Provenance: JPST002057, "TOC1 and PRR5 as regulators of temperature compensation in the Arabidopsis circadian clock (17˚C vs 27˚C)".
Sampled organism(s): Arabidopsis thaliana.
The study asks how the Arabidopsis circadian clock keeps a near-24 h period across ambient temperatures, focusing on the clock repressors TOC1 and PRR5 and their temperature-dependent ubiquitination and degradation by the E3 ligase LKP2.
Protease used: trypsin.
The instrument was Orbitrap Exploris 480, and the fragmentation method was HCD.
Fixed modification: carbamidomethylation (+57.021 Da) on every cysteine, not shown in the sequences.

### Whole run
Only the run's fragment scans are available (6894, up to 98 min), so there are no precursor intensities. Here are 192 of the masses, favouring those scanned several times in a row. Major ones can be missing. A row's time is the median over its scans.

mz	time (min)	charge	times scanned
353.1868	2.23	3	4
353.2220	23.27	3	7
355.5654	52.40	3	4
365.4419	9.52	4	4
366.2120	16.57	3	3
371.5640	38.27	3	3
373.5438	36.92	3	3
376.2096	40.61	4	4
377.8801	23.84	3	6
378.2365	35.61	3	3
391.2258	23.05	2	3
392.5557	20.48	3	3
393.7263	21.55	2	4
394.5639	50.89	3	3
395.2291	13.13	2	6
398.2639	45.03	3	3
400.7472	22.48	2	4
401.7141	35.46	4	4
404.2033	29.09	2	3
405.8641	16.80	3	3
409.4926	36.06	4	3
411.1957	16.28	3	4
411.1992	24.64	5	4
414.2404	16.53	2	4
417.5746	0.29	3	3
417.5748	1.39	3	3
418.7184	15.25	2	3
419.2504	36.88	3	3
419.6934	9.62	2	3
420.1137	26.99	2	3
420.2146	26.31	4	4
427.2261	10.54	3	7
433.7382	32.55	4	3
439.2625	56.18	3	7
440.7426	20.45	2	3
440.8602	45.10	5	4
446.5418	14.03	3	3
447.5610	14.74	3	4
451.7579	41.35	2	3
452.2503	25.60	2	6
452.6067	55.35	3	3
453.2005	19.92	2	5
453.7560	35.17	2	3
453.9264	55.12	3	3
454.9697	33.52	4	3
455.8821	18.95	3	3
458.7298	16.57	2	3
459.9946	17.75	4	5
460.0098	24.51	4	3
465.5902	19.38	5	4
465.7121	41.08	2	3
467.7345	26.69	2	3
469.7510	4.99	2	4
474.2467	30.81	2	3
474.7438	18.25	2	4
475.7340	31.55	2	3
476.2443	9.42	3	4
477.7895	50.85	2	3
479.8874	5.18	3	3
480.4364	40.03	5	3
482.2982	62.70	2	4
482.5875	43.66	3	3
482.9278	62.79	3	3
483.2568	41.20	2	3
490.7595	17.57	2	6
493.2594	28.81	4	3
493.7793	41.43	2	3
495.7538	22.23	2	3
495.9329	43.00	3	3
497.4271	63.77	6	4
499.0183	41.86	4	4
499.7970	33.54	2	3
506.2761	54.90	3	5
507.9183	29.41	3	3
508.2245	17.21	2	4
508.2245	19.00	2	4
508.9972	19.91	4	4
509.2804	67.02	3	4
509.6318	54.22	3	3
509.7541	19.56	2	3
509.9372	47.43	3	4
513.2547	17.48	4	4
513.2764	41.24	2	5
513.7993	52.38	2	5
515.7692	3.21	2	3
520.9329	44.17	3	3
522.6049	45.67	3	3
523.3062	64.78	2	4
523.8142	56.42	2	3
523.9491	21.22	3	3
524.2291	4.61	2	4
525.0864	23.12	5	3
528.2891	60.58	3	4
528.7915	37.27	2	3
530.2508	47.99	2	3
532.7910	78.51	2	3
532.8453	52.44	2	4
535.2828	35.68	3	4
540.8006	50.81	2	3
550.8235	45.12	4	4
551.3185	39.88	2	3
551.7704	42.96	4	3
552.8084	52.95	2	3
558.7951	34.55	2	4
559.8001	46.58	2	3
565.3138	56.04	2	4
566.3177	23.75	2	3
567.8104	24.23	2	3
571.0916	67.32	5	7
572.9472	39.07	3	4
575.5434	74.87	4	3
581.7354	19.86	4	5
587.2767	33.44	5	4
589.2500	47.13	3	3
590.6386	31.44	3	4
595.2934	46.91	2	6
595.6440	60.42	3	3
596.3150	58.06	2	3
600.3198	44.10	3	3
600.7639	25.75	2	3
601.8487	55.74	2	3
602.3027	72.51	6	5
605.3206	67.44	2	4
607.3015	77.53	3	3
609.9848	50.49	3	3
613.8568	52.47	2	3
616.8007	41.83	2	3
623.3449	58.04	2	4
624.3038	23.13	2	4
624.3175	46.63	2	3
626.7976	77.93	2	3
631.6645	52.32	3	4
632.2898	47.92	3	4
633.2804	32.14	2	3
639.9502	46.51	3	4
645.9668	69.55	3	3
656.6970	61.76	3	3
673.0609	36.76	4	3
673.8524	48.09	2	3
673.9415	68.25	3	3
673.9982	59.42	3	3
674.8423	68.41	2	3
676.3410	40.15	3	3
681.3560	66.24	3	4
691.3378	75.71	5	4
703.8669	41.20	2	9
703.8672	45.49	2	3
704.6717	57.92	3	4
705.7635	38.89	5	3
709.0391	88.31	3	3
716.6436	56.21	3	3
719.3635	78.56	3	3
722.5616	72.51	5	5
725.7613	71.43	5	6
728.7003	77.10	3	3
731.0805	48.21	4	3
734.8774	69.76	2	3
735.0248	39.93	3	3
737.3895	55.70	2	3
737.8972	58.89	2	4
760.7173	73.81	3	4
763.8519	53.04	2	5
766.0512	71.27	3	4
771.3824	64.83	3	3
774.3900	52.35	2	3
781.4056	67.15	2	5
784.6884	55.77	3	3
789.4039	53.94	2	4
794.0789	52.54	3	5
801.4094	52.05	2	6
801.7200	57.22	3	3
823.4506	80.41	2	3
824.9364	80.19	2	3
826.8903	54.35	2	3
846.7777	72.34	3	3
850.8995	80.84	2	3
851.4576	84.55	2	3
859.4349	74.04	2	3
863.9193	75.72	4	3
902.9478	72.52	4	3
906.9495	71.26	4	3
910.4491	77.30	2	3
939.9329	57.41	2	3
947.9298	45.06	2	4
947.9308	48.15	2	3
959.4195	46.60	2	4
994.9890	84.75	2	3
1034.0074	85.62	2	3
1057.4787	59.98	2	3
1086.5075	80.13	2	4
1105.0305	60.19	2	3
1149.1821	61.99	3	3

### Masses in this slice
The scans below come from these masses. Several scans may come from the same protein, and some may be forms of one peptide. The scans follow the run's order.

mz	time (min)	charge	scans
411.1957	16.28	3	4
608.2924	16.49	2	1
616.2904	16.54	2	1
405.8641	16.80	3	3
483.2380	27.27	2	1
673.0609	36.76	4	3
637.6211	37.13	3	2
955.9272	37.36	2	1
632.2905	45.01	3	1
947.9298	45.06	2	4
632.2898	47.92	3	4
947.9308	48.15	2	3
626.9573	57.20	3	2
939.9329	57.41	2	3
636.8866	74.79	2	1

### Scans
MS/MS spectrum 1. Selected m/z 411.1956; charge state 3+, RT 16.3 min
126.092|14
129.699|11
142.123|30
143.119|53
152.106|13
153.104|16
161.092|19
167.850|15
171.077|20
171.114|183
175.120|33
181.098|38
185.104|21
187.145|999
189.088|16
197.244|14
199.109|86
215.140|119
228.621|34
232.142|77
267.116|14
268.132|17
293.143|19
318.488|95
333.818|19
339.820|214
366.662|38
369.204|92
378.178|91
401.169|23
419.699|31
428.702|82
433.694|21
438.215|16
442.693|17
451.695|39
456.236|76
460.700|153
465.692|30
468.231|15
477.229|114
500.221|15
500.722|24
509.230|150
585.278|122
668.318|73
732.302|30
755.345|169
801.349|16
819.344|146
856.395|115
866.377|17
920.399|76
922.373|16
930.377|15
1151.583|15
Proposed sequence: TLPTSM(ox)ESHGR
Estimated probability: 99%
Source protein: Two-component response regulator-like APRR1 (APRR1, Q9LKL2)
Labelled peaks:
  175.120 y(1)
  232.142 y(2)
  369.204 y(3)
  185.104 y(3)^2
  456.236 y(4)
  228.621 y(4)^2
  585.278 y(5)
  293.143 y(5)^2
  732.302 y(6)
  366.662 y(6)^2
  819.344 y(7)
  920.399 y(8)
  460.700 y(8)^2
  509.230 y(9)^2
  339.820 y(9)^3
  215.140 b(2)
  500.722 b(9)^2
  438.215 y(4)-18
  668.318 y(6)-64
  755.345 y(7)-64
  801.349 y(7)-18
  401.169 y(7)-18^2
  856.395 y(8)-64
  428.702 y(8)-64^2
  451.695 y(8)-18^2
  477.229 y(9)-64^2
  500.221 y(9)-18^2
  187.145 a(2)
  161.092 internal-TS-28
  171.077 internal-TS-18
  171.114 internal-PT-28
  181.098 internal-PT-18
  189.088 internal-TS
  199.109 internal-PT

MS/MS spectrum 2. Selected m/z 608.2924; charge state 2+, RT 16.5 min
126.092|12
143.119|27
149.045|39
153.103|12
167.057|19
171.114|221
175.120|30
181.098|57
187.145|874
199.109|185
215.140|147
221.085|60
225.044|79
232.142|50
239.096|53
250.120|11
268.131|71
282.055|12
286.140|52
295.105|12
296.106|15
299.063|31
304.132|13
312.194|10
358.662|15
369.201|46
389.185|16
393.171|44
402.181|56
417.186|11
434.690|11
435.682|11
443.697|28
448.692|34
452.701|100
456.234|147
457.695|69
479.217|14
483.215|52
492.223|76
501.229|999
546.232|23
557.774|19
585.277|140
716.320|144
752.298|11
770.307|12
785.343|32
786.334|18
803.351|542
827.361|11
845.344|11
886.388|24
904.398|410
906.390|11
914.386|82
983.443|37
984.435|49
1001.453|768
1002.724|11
Compared with scan 1, the neutral mass is about 15.99 Da lighter. Shared peaks include that scan's b(2), y(1), y(2), y(3), y(4) and y(5). Moved by the same mass, divided by the ion's charge: scan 1's y(6) to 716.320, y(6)^2 to 358.662, y(7) to 803.351, y(8) to 904.398, y(8)^2 to 452.701.
Proposed sequence: TLPTSMESHGR
Estimated probability: 99%
Source protein: Two-component response regulator-like APRR1 (APRR1, Q9LKL2)
Labelled peaks:
  175.120 y(1)
  232.142 y(2)
  369.201 y(3)
  456.234 y(4)
  585.277 y(5)
  716.320 y(6)
  358.662 y(6)^2
  803.351 y(7)
  402.181 y(7)^2
  904.398 y(8)
  452.701 y(8)^2
  1001.453 y(9)
  501.229 y(9)^2
  557.774 y(10)^2
  215.140 b(2)
  312.194 b(3)
  785.343 y(7)-18
  393.171 y(7)-18^2
  886.388 y(8)-18
  443.697 y(8)-18^2
  983.443 y(9)-18
  492.223 y(9)-18^2
  187.145 a(2)
  171.114 internal-PT-28
  181.098 internal-PT-18
  199.109 internal-PT
  268.131 internal-PTS-18
  286.140 internal-PTS

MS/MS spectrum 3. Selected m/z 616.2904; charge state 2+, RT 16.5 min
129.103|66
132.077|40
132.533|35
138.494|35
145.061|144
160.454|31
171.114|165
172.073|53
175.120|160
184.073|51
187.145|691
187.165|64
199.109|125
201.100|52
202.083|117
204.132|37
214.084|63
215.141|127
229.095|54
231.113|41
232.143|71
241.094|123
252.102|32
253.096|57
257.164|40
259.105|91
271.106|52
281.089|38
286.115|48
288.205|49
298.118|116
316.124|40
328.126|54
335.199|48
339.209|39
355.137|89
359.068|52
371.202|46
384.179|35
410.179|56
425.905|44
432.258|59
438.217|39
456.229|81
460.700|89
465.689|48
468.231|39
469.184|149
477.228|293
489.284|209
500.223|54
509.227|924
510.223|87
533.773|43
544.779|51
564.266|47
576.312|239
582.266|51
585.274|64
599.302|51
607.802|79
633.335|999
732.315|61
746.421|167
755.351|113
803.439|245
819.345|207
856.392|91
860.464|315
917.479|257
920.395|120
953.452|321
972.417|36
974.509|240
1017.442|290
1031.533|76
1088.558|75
The same neutral mass as scan 1, at another charge and at about the same time. Recurring here: that scan's y(2), y(4), y(5), y(6), y(7), y(8), y(8)^2 and y(9)^2.
Proposed sequence: TLPTSM(ox)ESHGR
Estimated probability: 99%
Source protein: Two-component response regulator-like APRR1 (APRR1, Q9LKL2)
Labelled peaks:
  175.120 y(1)
  232.143 y(2)
  456.229 y(4)
  585.274 y(5)
  732.315 y(6)
  819.345 y(7)
  410.179 y(7)^2
  920.395 y(8)
  460.700 y(8)^2
  1017.442 y(9)
  509.227 y(9)^2
  215.141 b(2)
  438.217 y(4)-18
  755.351 y(7)-64
  856.392 y(8)-64
  953.452 y(9)-64
  477.228 y(9)-64^2
  500.223 y(9)-18^2
  187.145 a(2)

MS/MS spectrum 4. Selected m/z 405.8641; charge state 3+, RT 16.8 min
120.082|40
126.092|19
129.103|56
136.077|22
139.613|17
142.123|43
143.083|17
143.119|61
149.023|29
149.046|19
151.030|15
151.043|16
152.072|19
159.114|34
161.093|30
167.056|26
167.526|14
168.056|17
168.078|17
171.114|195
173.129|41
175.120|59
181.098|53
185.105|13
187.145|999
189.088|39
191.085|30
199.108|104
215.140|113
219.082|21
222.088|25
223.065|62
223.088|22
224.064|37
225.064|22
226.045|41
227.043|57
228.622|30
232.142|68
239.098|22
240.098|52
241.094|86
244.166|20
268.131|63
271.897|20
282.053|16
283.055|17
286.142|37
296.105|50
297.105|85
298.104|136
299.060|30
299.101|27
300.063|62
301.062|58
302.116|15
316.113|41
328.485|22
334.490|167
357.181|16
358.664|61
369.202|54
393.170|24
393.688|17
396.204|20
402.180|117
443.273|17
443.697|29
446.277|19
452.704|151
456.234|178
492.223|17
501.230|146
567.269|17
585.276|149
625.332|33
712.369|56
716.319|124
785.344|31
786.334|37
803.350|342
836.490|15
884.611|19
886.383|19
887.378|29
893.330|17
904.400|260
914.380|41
The same neutral mass as scan 2, in a different charge state and at about the same time. Recurring here: scan 2's y(5), y(6), y(6)^2, y(7), y(7)^2, y(8), y(8)^2 and y(9)^2.
Proposed sequence: TLPTSMESHGR
Estimated probability: 99%
Source protein: Two-component response regulator-like APRR1 (APRR1, Q9LKL2)
Labelled peaks:
  175.120 y(1)
  232.142 y(2)
  369.202 y(3)
  185.105 y(3)^2
  456.234 y(4)
  228.622 y(4)^2
  585.276 y(5)
  716.319 y(6)
  358.664 y(6)^2
  803.350 y(7)
  402.180 y(7)^2
  904.400 y(8)
  452.704 y(8)^2
  501.230 y(9)^2
  334.490 y(9)^3
  215.140 b(2)
  567.269 y(5)-18
  785.344 y(7)-18
  393.170 y(7)-18^2
  886.383 y(8)-18
  887.378 y(8)-17
  443.697 y(8)-18^2
  492.223 y(9)-18^2
  187.145 a(2)
  161.093 internal-TS-28
  171.114 internal-PT-28
  181.098 internal-PT-18
  189.088 internal-TS
  191.085 internal-SM-28
  199.108 internal-PT
  219.082 internal-SM
  268.131 internal-PTS-18
  286.142 internal-PTS

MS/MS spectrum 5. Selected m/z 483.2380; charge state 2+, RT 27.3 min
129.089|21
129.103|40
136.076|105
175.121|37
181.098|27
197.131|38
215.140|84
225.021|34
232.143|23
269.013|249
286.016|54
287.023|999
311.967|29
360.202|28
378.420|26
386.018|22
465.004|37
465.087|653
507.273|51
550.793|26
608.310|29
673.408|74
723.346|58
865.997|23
Proposed sequence: ELDTFQGR
Estimated probability: 90%
Source protein: DEAD-box ATP-dependent RNA helicase 50 (RH50, Q8GUG7)
Labelled peaks:
  175.121 y(1)
  232.143 y(2)
  360.202 y(3)
  507.273 y(4)
  608.310 y(5)
  723.346 y(6)
  215.140 a(2)

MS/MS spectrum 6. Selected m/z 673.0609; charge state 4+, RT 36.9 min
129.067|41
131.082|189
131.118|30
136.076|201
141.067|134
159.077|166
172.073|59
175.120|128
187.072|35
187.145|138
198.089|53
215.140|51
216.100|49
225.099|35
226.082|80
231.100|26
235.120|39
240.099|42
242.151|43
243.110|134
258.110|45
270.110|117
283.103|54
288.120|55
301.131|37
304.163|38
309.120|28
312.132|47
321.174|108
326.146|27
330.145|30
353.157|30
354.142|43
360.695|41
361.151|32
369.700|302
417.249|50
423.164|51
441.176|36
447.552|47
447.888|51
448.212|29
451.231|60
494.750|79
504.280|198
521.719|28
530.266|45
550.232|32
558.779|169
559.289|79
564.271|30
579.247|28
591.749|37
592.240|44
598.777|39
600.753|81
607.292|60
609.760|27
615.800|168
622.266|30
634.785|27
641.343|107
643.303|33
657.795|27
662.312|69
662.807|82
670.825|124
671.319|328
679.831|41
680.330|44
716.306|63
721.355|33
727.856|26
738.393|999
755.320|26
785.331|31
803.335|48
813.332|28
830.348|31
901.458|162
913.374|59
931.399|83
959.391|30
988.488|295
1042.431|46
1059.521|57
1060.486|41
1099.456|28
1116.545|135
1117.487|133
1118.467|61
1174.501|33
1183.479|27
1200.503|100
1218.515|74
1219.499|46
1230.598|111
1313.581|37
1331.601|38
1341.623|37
Proposed sequence: GTEQYHSQGETLQNGASYPHSLER
Estimated probability: 99%
Source protein: Two-component response regulator-like APRR1 (APRR1, Q9LKL2)
Labelled peaks:
  175.120 y(1)
  304.163 y(2)
  417.249 y(3)
  504.280 y(4)
  641.343 y(5)
  321.174 y(5)^2
  738.393 y(6)
  369.700 y(6)^2
  901.458 y(7)
  451.231 y(7)^2
  988.488 y(8)
  494.750 y(8)^2
  1059.521 y(9)
  530.266 y(9)^2
  1116.545 y(10)
  558.779 y(10)^2
  1230.598 y(11)
  615.800 y(11)^2
  679.831 y(12)^2
  159.077 b(2)
  288.120 b(3)
  579.247 b(5)
  716.306 b(6)
  803.335 b(7)
  931.399 b(8)
  1218.515 b(11)
  609.760 b(11)^2
  1331.601 b(12)
  721.355 y(6)-17
  360.695 y(6)-18^2
  607.292 y(11)-17^2
  1341.623 y(12)-17
  670.825 y(12)-18^2
  671.319 y(12)-17^2
  727.856 y(13)-17^2
  141.067 b(2)-18
  270.110 b(3)-18
  785.331 b(7)-18
  913.374 b(8)-18
  1099.456 b(10)-18
  550.232 b(10)-18^2
  1200.503 b(11)-18
  600.753 b(11)-18^2
  1313.581 b(12)-18
  657.795 b(12)-17^2
  131.082 a(2)
  129.067 internal-GA
  172.073 internal-NG
  187.072 internal-GE
  187.145 internal-TL-28
  198.089 internal-SQ-18
  215.140 internal-TL
  216.100 internal-SQ
  225.099 internal-HS
  231.100 internal-TE
  235.120 internal-PH
  240.099 internal-EQ-18
  242.151 internal-LQ
  243.110 internal-QN
  258.110 internal-EQ
  301.131 internal-YH
  330.145 internal-NGAS
  353.157 internal-HSQ
  136.076 imm(Y)
  680.330 y(12)^2 13C

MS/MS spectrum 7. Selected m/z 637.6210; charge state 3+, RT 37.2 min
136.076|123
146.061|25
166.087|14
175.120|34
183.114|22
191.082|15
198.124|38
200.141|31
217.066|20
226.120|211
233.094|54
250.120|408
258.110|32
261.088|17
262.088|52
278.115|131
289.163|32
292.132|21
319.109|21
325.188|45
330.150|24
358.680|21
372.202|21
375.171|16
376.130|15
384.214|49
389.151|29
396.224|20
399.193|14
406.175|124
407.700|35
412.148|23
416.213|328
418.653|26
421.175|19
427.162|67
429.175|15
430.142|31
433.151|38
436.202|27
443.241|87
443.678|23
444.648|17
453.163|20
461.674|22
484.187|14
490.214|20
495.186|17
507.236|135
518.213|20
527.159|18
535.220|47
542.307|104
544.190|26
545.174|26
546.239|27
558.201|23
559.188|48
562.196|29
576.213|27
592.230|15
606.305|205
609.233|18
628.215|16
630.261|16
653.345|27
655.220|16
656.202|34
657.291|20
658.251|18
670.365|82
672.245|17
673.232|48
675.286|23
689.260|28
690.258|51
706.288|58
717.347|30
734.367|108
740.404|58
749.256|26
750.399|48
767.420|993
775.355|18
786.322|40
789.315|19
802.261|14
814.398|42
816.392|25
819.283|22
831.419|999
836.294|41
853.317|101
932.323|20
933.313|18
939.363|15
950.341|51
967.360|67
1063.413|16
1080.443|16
Proposed sequence: NYQEGNM(ox)NIPQVAM(ox)NR
Estimated probability: 99%
Source protein: Two-component response regulator-like APRR1 (APRR1, Q9LKL2)
Labelled peaks:
  175.120 y(1)
  289.163 y(2)
  436.202 y(3)
  507.236 y(4)
  606.305 y(5)
  734.367 y(6)
  831.419 y(7)
  416.213 y(7)^2
  278.115 b(2)
  406.175 b(3)
  535.220 b(4)
  592.230 b(5)
  706.288 b(6)
  853.317 b(7)
  967.360 b(8)
  1080.443 b(9)
  372.202 y(3)-64
  443.241 y(4)-64
  490.214 y(4)-17
  542.307 y(5)-64
  670.365 y(6)-64
  717.347 y(6)-17
  767.420 y(7)-64
  814.398 y(7)-17
  384.214 y(7)-64^2
  407.700 y(7)-17^2
  261.088 b(2)-17
  389.151 b(3)-17
  689.260 b(6)-17
  789.315 b(7)-64
  836.294 b(7)-17
  950.341 b(8)-17
  1063.413 b(9)-17
  250.120 a(2)
  939.363 a(8)
  198.124 internal-PQ-28
  226.120 internal-PQ
  258.110 internal-QE
  262.088 internal-NM(ox)
  292.132 internal-YQ
  319.109 internal-GNM(ox)
  325.188 internal-NIP
  375.171 internal-M(ox)NI
  376.130 internal-NM(ox)N
  396.224 internal-PQVA
  421.175 internal-YQE
  429.175 internal-QEGN
  433.151 internal-GNM(ox)N
  136.076 imm(Y)

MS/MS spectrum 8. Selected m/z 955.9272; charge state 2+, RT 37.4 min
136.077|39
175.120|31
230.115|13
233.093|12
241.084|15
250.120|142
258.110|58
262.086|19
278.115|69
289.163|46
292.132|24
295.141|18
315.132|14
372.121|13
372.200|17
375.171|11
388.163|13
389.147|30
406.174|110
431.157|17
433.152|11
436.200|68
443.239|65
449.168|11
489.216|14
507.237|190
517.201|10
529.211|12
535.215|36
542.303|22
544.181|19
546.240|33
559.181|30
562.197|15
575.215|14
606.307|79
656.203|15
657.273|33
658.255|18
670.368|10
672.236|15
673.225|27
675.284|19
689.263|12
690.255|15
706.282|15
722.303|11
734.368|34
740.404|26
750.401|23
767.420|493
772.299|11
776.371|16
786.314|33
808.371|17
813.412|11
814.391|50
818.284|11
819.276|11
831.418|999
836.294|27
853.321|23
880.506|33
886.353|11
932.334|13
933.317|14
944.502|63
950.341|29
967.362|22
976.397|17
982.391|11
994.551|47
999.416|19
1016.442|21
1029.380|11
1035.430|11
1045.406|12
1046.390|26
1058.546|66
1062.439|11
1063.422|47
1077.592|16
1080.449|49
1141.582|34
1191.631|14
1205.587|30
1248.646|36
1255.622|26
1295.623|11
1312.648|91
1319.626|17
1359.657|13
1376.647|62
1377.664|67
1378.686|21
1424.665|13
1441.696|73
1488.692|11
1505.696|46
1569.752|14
The same neutral mass as scan 7, in a different charge state and at about the same time. Recurring here: that scan's b(9), y(1), y(2), y(3), y(4), y(5), y(6) and y(7).
Proposed sequence: NYQEGNM(ox)NIPQVAM(ox)NR
Estimated probability: 99%
Source protein: Two-component response regulator-like APRR1 (APRR1, Q9LKL2)
Labelled peaks:
  175.120 y(1)
  289.163 y(2)
  436.200 y(3)
  507.237 y(4)
  606.307 y(5)
  734.368 y(6)
  831.418 y(7)
  944.502 y(8)
  1058.546 y(9)
  1205.587 y(10)
  1319.626 y(11)
  1376.647 y(12)
  1505.696 y(13)
  278.115 b(2)
  406.174 b(3)
  535.215 b(4)
  706.282 b(6)
  853.321 b(7)
  967.362 b(8)
  1080.449 b(9)
  372.200 y(3)-64
  443.239 y(4)-64
  670.368 y(6)-64
  767.420 y(7)-64
  814.391 y(7)-17
  880.506 y(8)-64
  994.551 y(9)-64
  1141.582 y(10)-64
  1255.622 y(11)-64
  1312.648 y(12)-64
  1441.696 y(13)-64
  1569.752 y(14)-64
  808.371 y(14)-18^2
  388.163 b(3)-18
  389.147 b(3)-17
  575.215 b(5)-17
  689.263 b(6)-17
  836.294 b(7)-17
  950.341 b(8)-17
  1016.442 b(9)-64
  1062.439 b(9)-18
  1063.422 b(9)-17
  250.120 a(2)
  230.115 internal-QE-28
  258.110 internal-QE
  262.086 internal-NM(ox)
  292.132 internal-YQ
  315.132 internal-QEG
  375.171 internal-M(ox)NI
  433.152 internal-GNM(ox)N
  489.216 internal-NM(ox)NI
  136.077 imm(Y)

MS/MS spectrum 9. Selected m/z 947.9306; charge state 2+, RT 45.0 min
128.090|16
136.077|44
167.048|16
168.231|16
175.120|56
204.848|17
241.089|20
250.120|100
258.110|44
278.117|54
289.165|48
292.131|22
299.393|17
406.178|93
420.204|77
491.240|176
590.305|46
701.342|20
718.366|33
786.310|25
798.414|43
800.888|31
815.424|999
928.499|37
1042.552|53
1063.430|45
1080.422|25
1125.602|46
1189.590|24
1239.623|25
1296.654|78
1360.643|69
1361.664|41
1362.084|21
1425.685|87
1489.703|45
Against scan 8, this peptide measures about 15.99 Da lighter. Shared peaks include that scan's b(2), b(3), y(1) and y(2). Shifted by that mass: scan 8's y(3) to 420.204, y(4) to 491.240, y(5) to 590.305, y(6) to 718.366, y(7) to 815.424.
Proposed sequence: NYQEGNM(ox)NIPQVAMNR
Estimated probability: 99%
Source protein: Two-component response regulator-like APRR1 (APRR1, Q9LKL2)
Labelled peaks:
  175.120 y(1)
  289.165 y(2)
  420.204 y(3)
  491.240 y(4)
  590.305 y(5)
  718.366 y(6)
  815.424 y(7)
  928.499 y(8)
  1042.552 y(9)
  1189.590 y(10)
  1360.643 y(12)
  1489.703 y(13)
  278.117 b(2)
  406.178 b(3)
  1080.422 b(9)
  701.342 y(6)-17
  1296.654 y(12)-64
  1063.430 b(9)-17
  250.120 a(2)
  258.110 internal-QE
  292.131 internal-YQ
  136.077 imm(Y)

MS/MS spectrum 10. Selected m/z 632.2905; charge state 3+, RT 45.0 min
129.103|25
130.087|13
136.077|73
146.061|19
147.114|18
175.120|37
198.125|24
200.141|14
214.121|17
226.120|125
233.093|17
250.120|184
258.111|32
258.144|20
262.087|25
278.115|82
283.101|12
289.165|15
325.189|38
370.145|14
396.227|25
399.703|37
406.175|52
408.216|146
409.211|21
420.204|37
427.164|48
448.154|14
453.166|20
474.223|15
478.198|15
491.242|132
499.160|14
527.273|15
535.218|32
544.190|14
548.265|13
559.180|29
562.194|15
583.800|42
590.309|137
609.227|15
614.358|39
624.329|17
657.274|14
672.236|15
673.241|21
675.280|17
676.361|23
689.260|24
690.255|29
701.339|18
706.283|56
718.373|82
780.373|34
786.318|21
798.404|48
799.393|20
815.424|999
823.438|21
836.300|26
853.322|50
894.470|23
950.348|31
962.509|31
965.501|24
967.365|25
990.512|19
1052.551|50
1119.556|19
Same neutral mass as scan 9, at another charge and at about the same time. The peaks in common include scan 9's b(3), y(1), y(2), y(3), y(4), y(5), y(6) and y(7).
Proposed sequence: NYQEGNM(ox)NIPQVAMNR
Estimated probability: 99%
Source protein: Two-component response regulator-like APRR1 (APRR1, Q9LKL2)
Labelled peaks:
  175.120 y(1)
  289.165 y(2)
  420.204 y(3)
  491.242 y(4)
  590.309 y(5)
  718.373 y(6)
  815.424 y(7)
  408.216 y(7)^2
  278.115 b(2)
  406.175 b(3)
  535.218 b(4)
  706.283 b(6)
  853.322 b(7)
  967.365 b(8)
  701.339 y(6)-17
  798.404 y(7)-17
  399.703 y(7)-17^2
  689.260 b(6)-17
  836.300 b(7)-17
  250.120 a(2)
  198.125 internal-PQ-28
  226.120 internal-PQ
  258.111 internal-QE
  262.087 internal-NM(ox)
  325.189 internal-NIP
  396.227 internal-PQVA
  448.154 internal-EGNM(ox)
  478.198 internal-YQEG
  136.077 imm(Y)

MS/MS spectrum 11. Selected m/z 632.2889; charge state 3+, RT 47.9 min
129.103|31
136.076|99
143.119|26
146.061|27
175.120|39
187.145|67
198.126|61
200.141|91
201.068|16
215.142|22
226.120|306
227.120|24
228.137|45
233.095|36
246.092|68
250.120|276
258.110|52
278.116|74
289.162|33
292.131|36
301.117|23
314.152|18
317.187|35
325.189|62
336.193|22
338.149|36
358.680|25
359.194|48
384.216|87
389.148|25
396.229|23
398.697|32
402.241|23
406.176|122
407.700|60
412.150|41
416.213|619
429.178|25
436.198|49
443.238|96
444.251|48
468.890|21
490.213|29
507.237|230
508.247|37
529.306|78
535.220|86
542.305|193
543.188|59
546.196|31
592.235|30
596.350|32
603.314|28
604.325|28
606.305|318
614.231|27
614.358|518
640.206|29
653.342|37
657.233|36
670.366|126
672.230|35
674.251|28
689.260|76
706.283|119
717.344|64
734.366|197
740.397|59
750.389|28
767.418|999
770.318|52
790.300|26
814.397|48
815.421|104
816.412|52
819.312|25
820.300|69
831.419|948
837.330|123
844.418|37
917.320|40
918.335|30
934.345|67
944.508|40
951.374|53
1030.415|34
The same neutral mass as scan 9, at another charge, but 3 min later. A modification may sit on another residue here, which would move the fragments between the two sites. The peaks in common include that scan's b(2), b(3), y(1) and y(2).
Proposed sequence: NYQEGNMNIPQVAM(ox)NR
Estimated probability: 99%
Source protein: Two-component response regulator-like APRR1 (APRR1, Q9LKL2)
Labelled peaks:
  175.120 y(1)
  289.162 y(2)
  436.198 y(3)
  507.237 y(4)
  606.305 y(5)
  734.366 y(6)
  831.419 y(7)
  416.213 y(7)^2
  944.508 y(8)
  278.116 b(2)
  406.176 b(3)
  535.220 b(4)
  592.235 b(5)
  706.283 b(6)
  837.330 b(7)
  951.374 b(8)
  443.238 y(4)-64
  490.213 y(4)-17
  542.305 y(5)-64
  670.366 y(6)-64
  717.344 y(6)-17
  767.418 y(7)-64
  814.397 y(7)-17
  384.216 y(7)-64^2
  407.700 y(7)-17^2
  389.148 b(3)-17
  689.260 b(6)-17
  819.312 b(7)-18
  820.300 b(7)-17
  934.345 b(8)-17
  250.120 a(2)
  198.126 internal-PQ-28
  200.141 internal-NI-28
  226.120 internal-PQ
  228.137 internal-NI
  246.092 internal-NM
  258.110 internal-QE
  292.131 internal-YQ
  301.117 internal-EGN
  325.189 internal-NIP
  396.229 internal-PQVA
  429.178 internal-QEGN
  136.076 imm(Y)

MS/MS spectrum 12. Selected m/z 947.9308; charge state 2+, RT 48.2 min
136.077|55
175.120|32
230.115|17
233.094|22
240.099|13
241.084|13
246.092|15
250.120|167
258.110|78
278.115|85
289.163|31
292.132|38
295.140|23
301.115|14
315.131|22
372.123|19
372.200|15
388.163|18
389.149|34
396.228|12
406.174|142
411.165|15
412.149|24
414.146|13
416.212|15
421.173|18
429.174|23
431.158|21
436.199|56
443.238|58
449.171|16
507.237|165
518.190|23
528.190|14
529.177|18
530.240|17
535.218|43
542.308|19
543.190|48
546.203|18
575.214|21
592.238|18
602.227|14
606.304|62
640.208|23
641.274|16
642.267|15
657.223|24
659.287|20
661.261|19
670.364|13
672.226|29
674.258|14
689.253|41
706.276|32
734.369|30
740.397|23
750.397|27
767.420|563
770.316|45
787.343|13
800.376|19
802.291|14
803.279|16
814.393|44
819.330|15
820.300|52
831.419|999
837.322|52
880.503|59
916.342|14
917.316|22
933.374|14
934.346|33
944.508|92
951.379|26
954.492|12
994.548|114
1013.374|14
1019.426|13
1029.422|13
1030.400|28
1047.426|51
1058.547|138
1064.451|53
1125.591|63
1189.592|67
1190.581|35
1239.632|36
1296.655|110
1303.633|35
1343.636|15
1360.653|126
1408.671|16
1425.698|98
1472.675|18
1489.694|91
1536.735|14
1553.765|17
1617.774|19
Same precursor as scan 9, but 3 min later. A modification may sit on another residue here, which would move the fragments between the two sites. Shared peaks include that scan's b(2), b(3), y(1), y(2), y(10), y(12) and y(13).
Proposed sequence: NYQEGNMNIPQVAM(ox)NR
Estimated probability: 99%
Source protein: Two-component response regulator-like APRR1 (APRR1, Q9LKL2)
Labelled peaks:
  175.120 y(1)
  289.163 y(2)
  436.199 y(3)
  507.237 y(4)
  606.304 y(5)
  734.369 y(6)
  831.419 y(7)
  944.508 y(8)
  1058.547 y(9)
  1189.592 y(10)
  1303.633 y(11)
  1360.653 y(12)
  1489.694 y(13)
  278.115 b(2)
  406.174 b(3)
  535.218 b(4)
  592.238 b(5)
  706.276 b(6)
  837.322 b(7)
  1064.451 b(9)
  372.200 y(3)-64
  443.238 y(4)-64
  542.308 y(5)-64
  670.364 y(6)-64
  767.420 y(7)-64
  814.393 y(7)-17
  880.503 y(8)-64
  994.548 y(9)-64
  1125.591 y(10)-64
  1239.632 y(11)-64
  1296.655 y(12)-64
  1343.636 y(12)-17
  1425.698 y(13)-64
  1472.675 y(13)-17
  1553.765 y(14)-64
  800.376 y(14)-18^2
  388.163 b(3)-18
  389.149 b(3)-17
  518.190 b(4)-17
  575.214 b(5)-17
  689.253 b(6)-17
  820.300 b(7)-17
  934.346 b(8)-17
  1047.426 b(9)-17
  250.120 a(2)
  230.115 internal-QE-28
  240.099 internal-QE-18
  246.092 internal-NM
  258.110 internal-QE
  292.132 internal-YQ
  301.115 internal-EGN
  315.131 internal-QEG
  396.228 internal-PQVA
  421.173 internal-YQE
  429.174 internal-QEGN
  136.077 imm(Y)

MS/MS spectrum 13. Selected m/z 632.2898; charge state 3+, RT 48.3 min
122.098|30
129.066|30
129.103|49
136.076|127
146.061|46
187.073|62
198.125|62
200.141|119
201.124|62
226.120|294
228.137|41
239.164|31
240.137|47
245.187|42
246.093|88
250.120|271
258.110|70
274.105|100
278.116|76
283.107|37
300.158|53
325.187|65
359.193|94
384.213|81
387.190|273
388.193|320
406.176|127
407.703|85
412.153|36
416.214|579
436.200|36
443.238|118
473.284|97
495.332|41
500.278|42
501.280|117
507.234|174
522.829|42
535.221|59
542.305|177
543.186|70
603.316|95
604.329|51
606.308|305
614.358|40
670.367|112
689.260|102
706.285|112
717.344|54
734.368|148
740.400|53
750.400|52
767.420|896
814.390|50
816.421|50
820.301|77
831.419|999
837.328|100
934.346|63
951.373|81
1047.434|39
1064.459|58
Same neutral mass as scan 12, at another charge and at about the same time. Recurring here: scan 12's b(6), b(7), b(9), y(3), y(4), y(5), y(6) and y(7).
Proposed sequence: NYQEGNMNIPQVAM(ox)NR
Estimated probability: 99%
Source protein: Two-component response regulator-like APRR1 (APRR1, Q9LKL2)
Labelled peaks:
  436.200 y(3)
  507.234 y(4)
  606.308 y(5)
  734.368 y(6)
  831.419 y(7)
  416.214 y(7)^2
  278.116 b(2)
  406.176 b(3)
  535.221 b(4)
  706.285 b(6)
  837.328 b(7)
  951.373 b(8)
  1064.459 b(9)
  443.238 y(4)-64
  670.367 y(6)-64
  717.344 y(6)-17
  767.420 y(7)-64
  814.390 y(7)-17
  384.213 y(7)-64^2
  407.703 y(7)-17^2
  689.260 b(6)-17
  820.301 b(7)-17
  934.346 b(8)-17
  1047.434 b(9)-17
  250.120 a(2)
  187.073 internal-EG
  198.125 internal-PQ-28
  200.141 internal-NI-28
  226.120 internal-PQ
  228.137 internal-NI
  246.093 internal-NM
  258.110 internal-QE
  325.187 internal-NIP
  136.076 imm(Y)

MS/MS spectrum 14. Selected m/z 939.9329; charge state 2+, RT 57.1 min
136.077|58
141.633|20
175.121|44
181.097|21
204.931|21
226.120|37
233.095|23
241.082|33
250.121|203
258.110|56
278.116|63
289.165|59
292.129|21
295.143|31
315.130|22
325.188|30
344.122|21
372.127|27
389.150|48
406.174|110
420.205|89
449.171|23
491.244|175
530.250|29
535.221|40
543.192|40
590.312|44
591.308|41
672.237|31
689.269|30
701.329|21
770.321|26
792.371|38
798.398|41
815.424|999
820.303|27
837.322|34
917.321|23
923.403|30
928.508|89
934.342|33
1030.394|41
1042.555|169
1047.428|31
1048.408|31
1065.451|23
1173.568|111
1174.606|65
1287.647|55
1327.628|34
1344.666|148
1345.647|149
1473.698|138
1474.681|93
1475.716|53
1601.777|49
Compared with scan 11, this peptide measures about 15.99 Da lighter. Shared peaks include that scan's b(2), b(3), b(4), b(7), y(1) and y(2). Shifted by that mass: that scan's y(3) to 420.205, y(4) to 491.244, y(5) to 590.312, y(7) to 815.424, y(8) to 928.508.
Proposed sequence: NYQEGNMNIPQVAMNR
Estimated probability: 99%
Source protein: Two-component response regulator-like APRR1 (APRR1, Q9LKL2)
Labelled peaks:
  175.121 y(1)
  289.165 y(2)
  420.205 y(3)
  491.244 y(4)
  590.312 y(5)
  815.424 y(7)
  928.508 y(8)
  1042.555 y(9)
  1287.647 y(11)
  1344.666 y(12)
  1473.698 y(13)
  1601.777 y(14)
  278.116 b(2)
  406.174 b(3)
  535.221 b(4)
  837.322 b(7)
  798.398 y(7)-17
  1327.628 y(12)-17
  792.371 y(14)-18^2
  389.150 b(3)-17
  689.269 b(6)-17
  820.303 b(7)-17
  934.342 b(8)-17
  1047.428 b(9)-17
  250.121 a(2)
  226.120 internal-PQ
  258.110 internal-QE
  292.129 internal-YQ
  315.130 internal-QEG
  325.188 internal-NIP
  136.077 imm(Y)

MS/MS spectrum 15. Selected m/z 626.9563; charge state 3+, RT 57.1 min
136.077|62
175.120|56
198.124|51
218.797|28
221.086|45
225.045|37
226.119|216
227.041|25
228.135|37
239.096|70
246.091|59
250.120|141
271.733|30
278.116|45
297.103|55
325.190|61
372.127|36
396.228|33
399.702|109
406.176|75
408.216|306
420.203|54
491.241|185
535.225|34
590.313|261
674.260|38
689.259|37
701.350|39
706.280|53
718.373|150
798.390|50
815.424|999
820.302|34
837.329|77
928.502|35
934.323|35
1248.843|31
Same neutral mass as scan 14, at another charge and at about the same time. Shared peaks include scan 14's b(4), b(7), y(1), y(3), y(4), y(5), y(7) and y(8).
Proposed sequence: NYQEGNMNIPQVAMNR
Estimated probability: 99%
Source protein: Two-component response regulator-like APRR1 (APRR1, Q9LKL2)
Labelled peaks:
  175.120 y(1)
  420.203 y(3)
  491.241 y(4)
  590.313 y(5)
  718.373 y(6)
  815.424 y(7)
  408.216 y(7)^2
  928.502 y(8)
  278.116 b(2)
  406.176 b(3)
  535.225 b(4)
  706.280 b(6)
  837.329 b(7)
  701.350 y(6)-17
  798.390 y(7)-17
  399.702 y(7)-17^2
  689.259 b(6)-17
  820.302 b(7)-17
  250.120 a(2)
  198.124 internal-PQ-28
  226.119 internal-PQ
  228.135 internal-NI
  246.091 internal-NM
  325.190 internal-NIP
  396.228 internal-PQVA
  136.077 imm(Y)

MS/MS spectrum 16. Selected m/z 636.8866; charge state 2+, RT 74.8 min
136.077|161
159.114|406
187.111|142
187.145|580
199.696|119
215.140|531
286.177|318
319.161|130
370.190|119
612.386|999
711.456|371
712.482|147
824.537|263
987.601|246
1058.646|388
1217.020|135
Proposed sequence: TLAYLVPVIQR
Estimated probability: 99%
Source protein: DEAD-box ATP-dependent RNA helicase 50 (RH50, Q8GUG7)
Labelled peaks:
  612.386 y(5)
  711.456 y(6)
  824.537 y(7)
  987.601 y(8)
  1058.646 y(9)
  215.140 b(2)
  286.177 b(3)
  187.145 a(2)
  136.077 imm(Y)

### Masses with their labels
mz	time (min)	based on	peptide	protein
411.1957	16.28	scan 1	TLPTSM(ox)ESHGR	APRR1
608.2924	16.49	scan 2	TLPTSMESHGR	APRR1
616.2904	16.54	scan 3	TLPTSM(ox)ESHGR	APRR1
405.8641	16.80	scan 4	TLPTSMESHGR	APRR1
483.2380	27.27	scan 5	ELDTFQGR	RH50
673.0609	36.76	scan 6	GTEQYHSQGETLQNGASYPHSLER	APRR1
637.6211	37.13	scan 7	NYQEGNM(ox)NIPQVAM(ox)NR	APRR1
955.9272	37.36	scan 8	NYQEGNM(ox)NIPQVAM(ox)NR	APRR1
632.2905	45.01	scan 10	NYQEGNM(ox)NIPQVAMNR	APRR1
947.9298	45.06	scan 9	NYQEGNM(ox)NIPQVAMNR	APRR1
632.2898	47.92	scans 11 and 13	NYQEGNMNIPQVAM(ox)NR	APRR1
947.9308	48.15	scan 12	NYQEGNMNIPQVAM(ox)NR	APRR1
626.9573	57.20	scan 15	NYQEGNMNIPQVAMNR	APRR1
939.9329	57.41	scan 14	NYQEGNMNIPQVAMNR	APRR1
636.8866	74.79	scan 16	TLAYLVPVIQR	RH50

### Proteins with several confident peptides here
- Scans 1, 2, 3, 4, 6, 7, 8, 9, 10, 11, 12, 13, 14 and 15: 3 peptides of Two-component response regulator-like APRR1 (APRR1, Q9LKL2). These scans cover residues 374-397 and 400-426 of its 618 residues.
- Scans 5 and 16: 2 peptides of DEAD-box ATP-dependent RNA helicase 50 (RH50, Q8GUG7). These scans cover residues 298-305 and 425-435 of its 781 residues.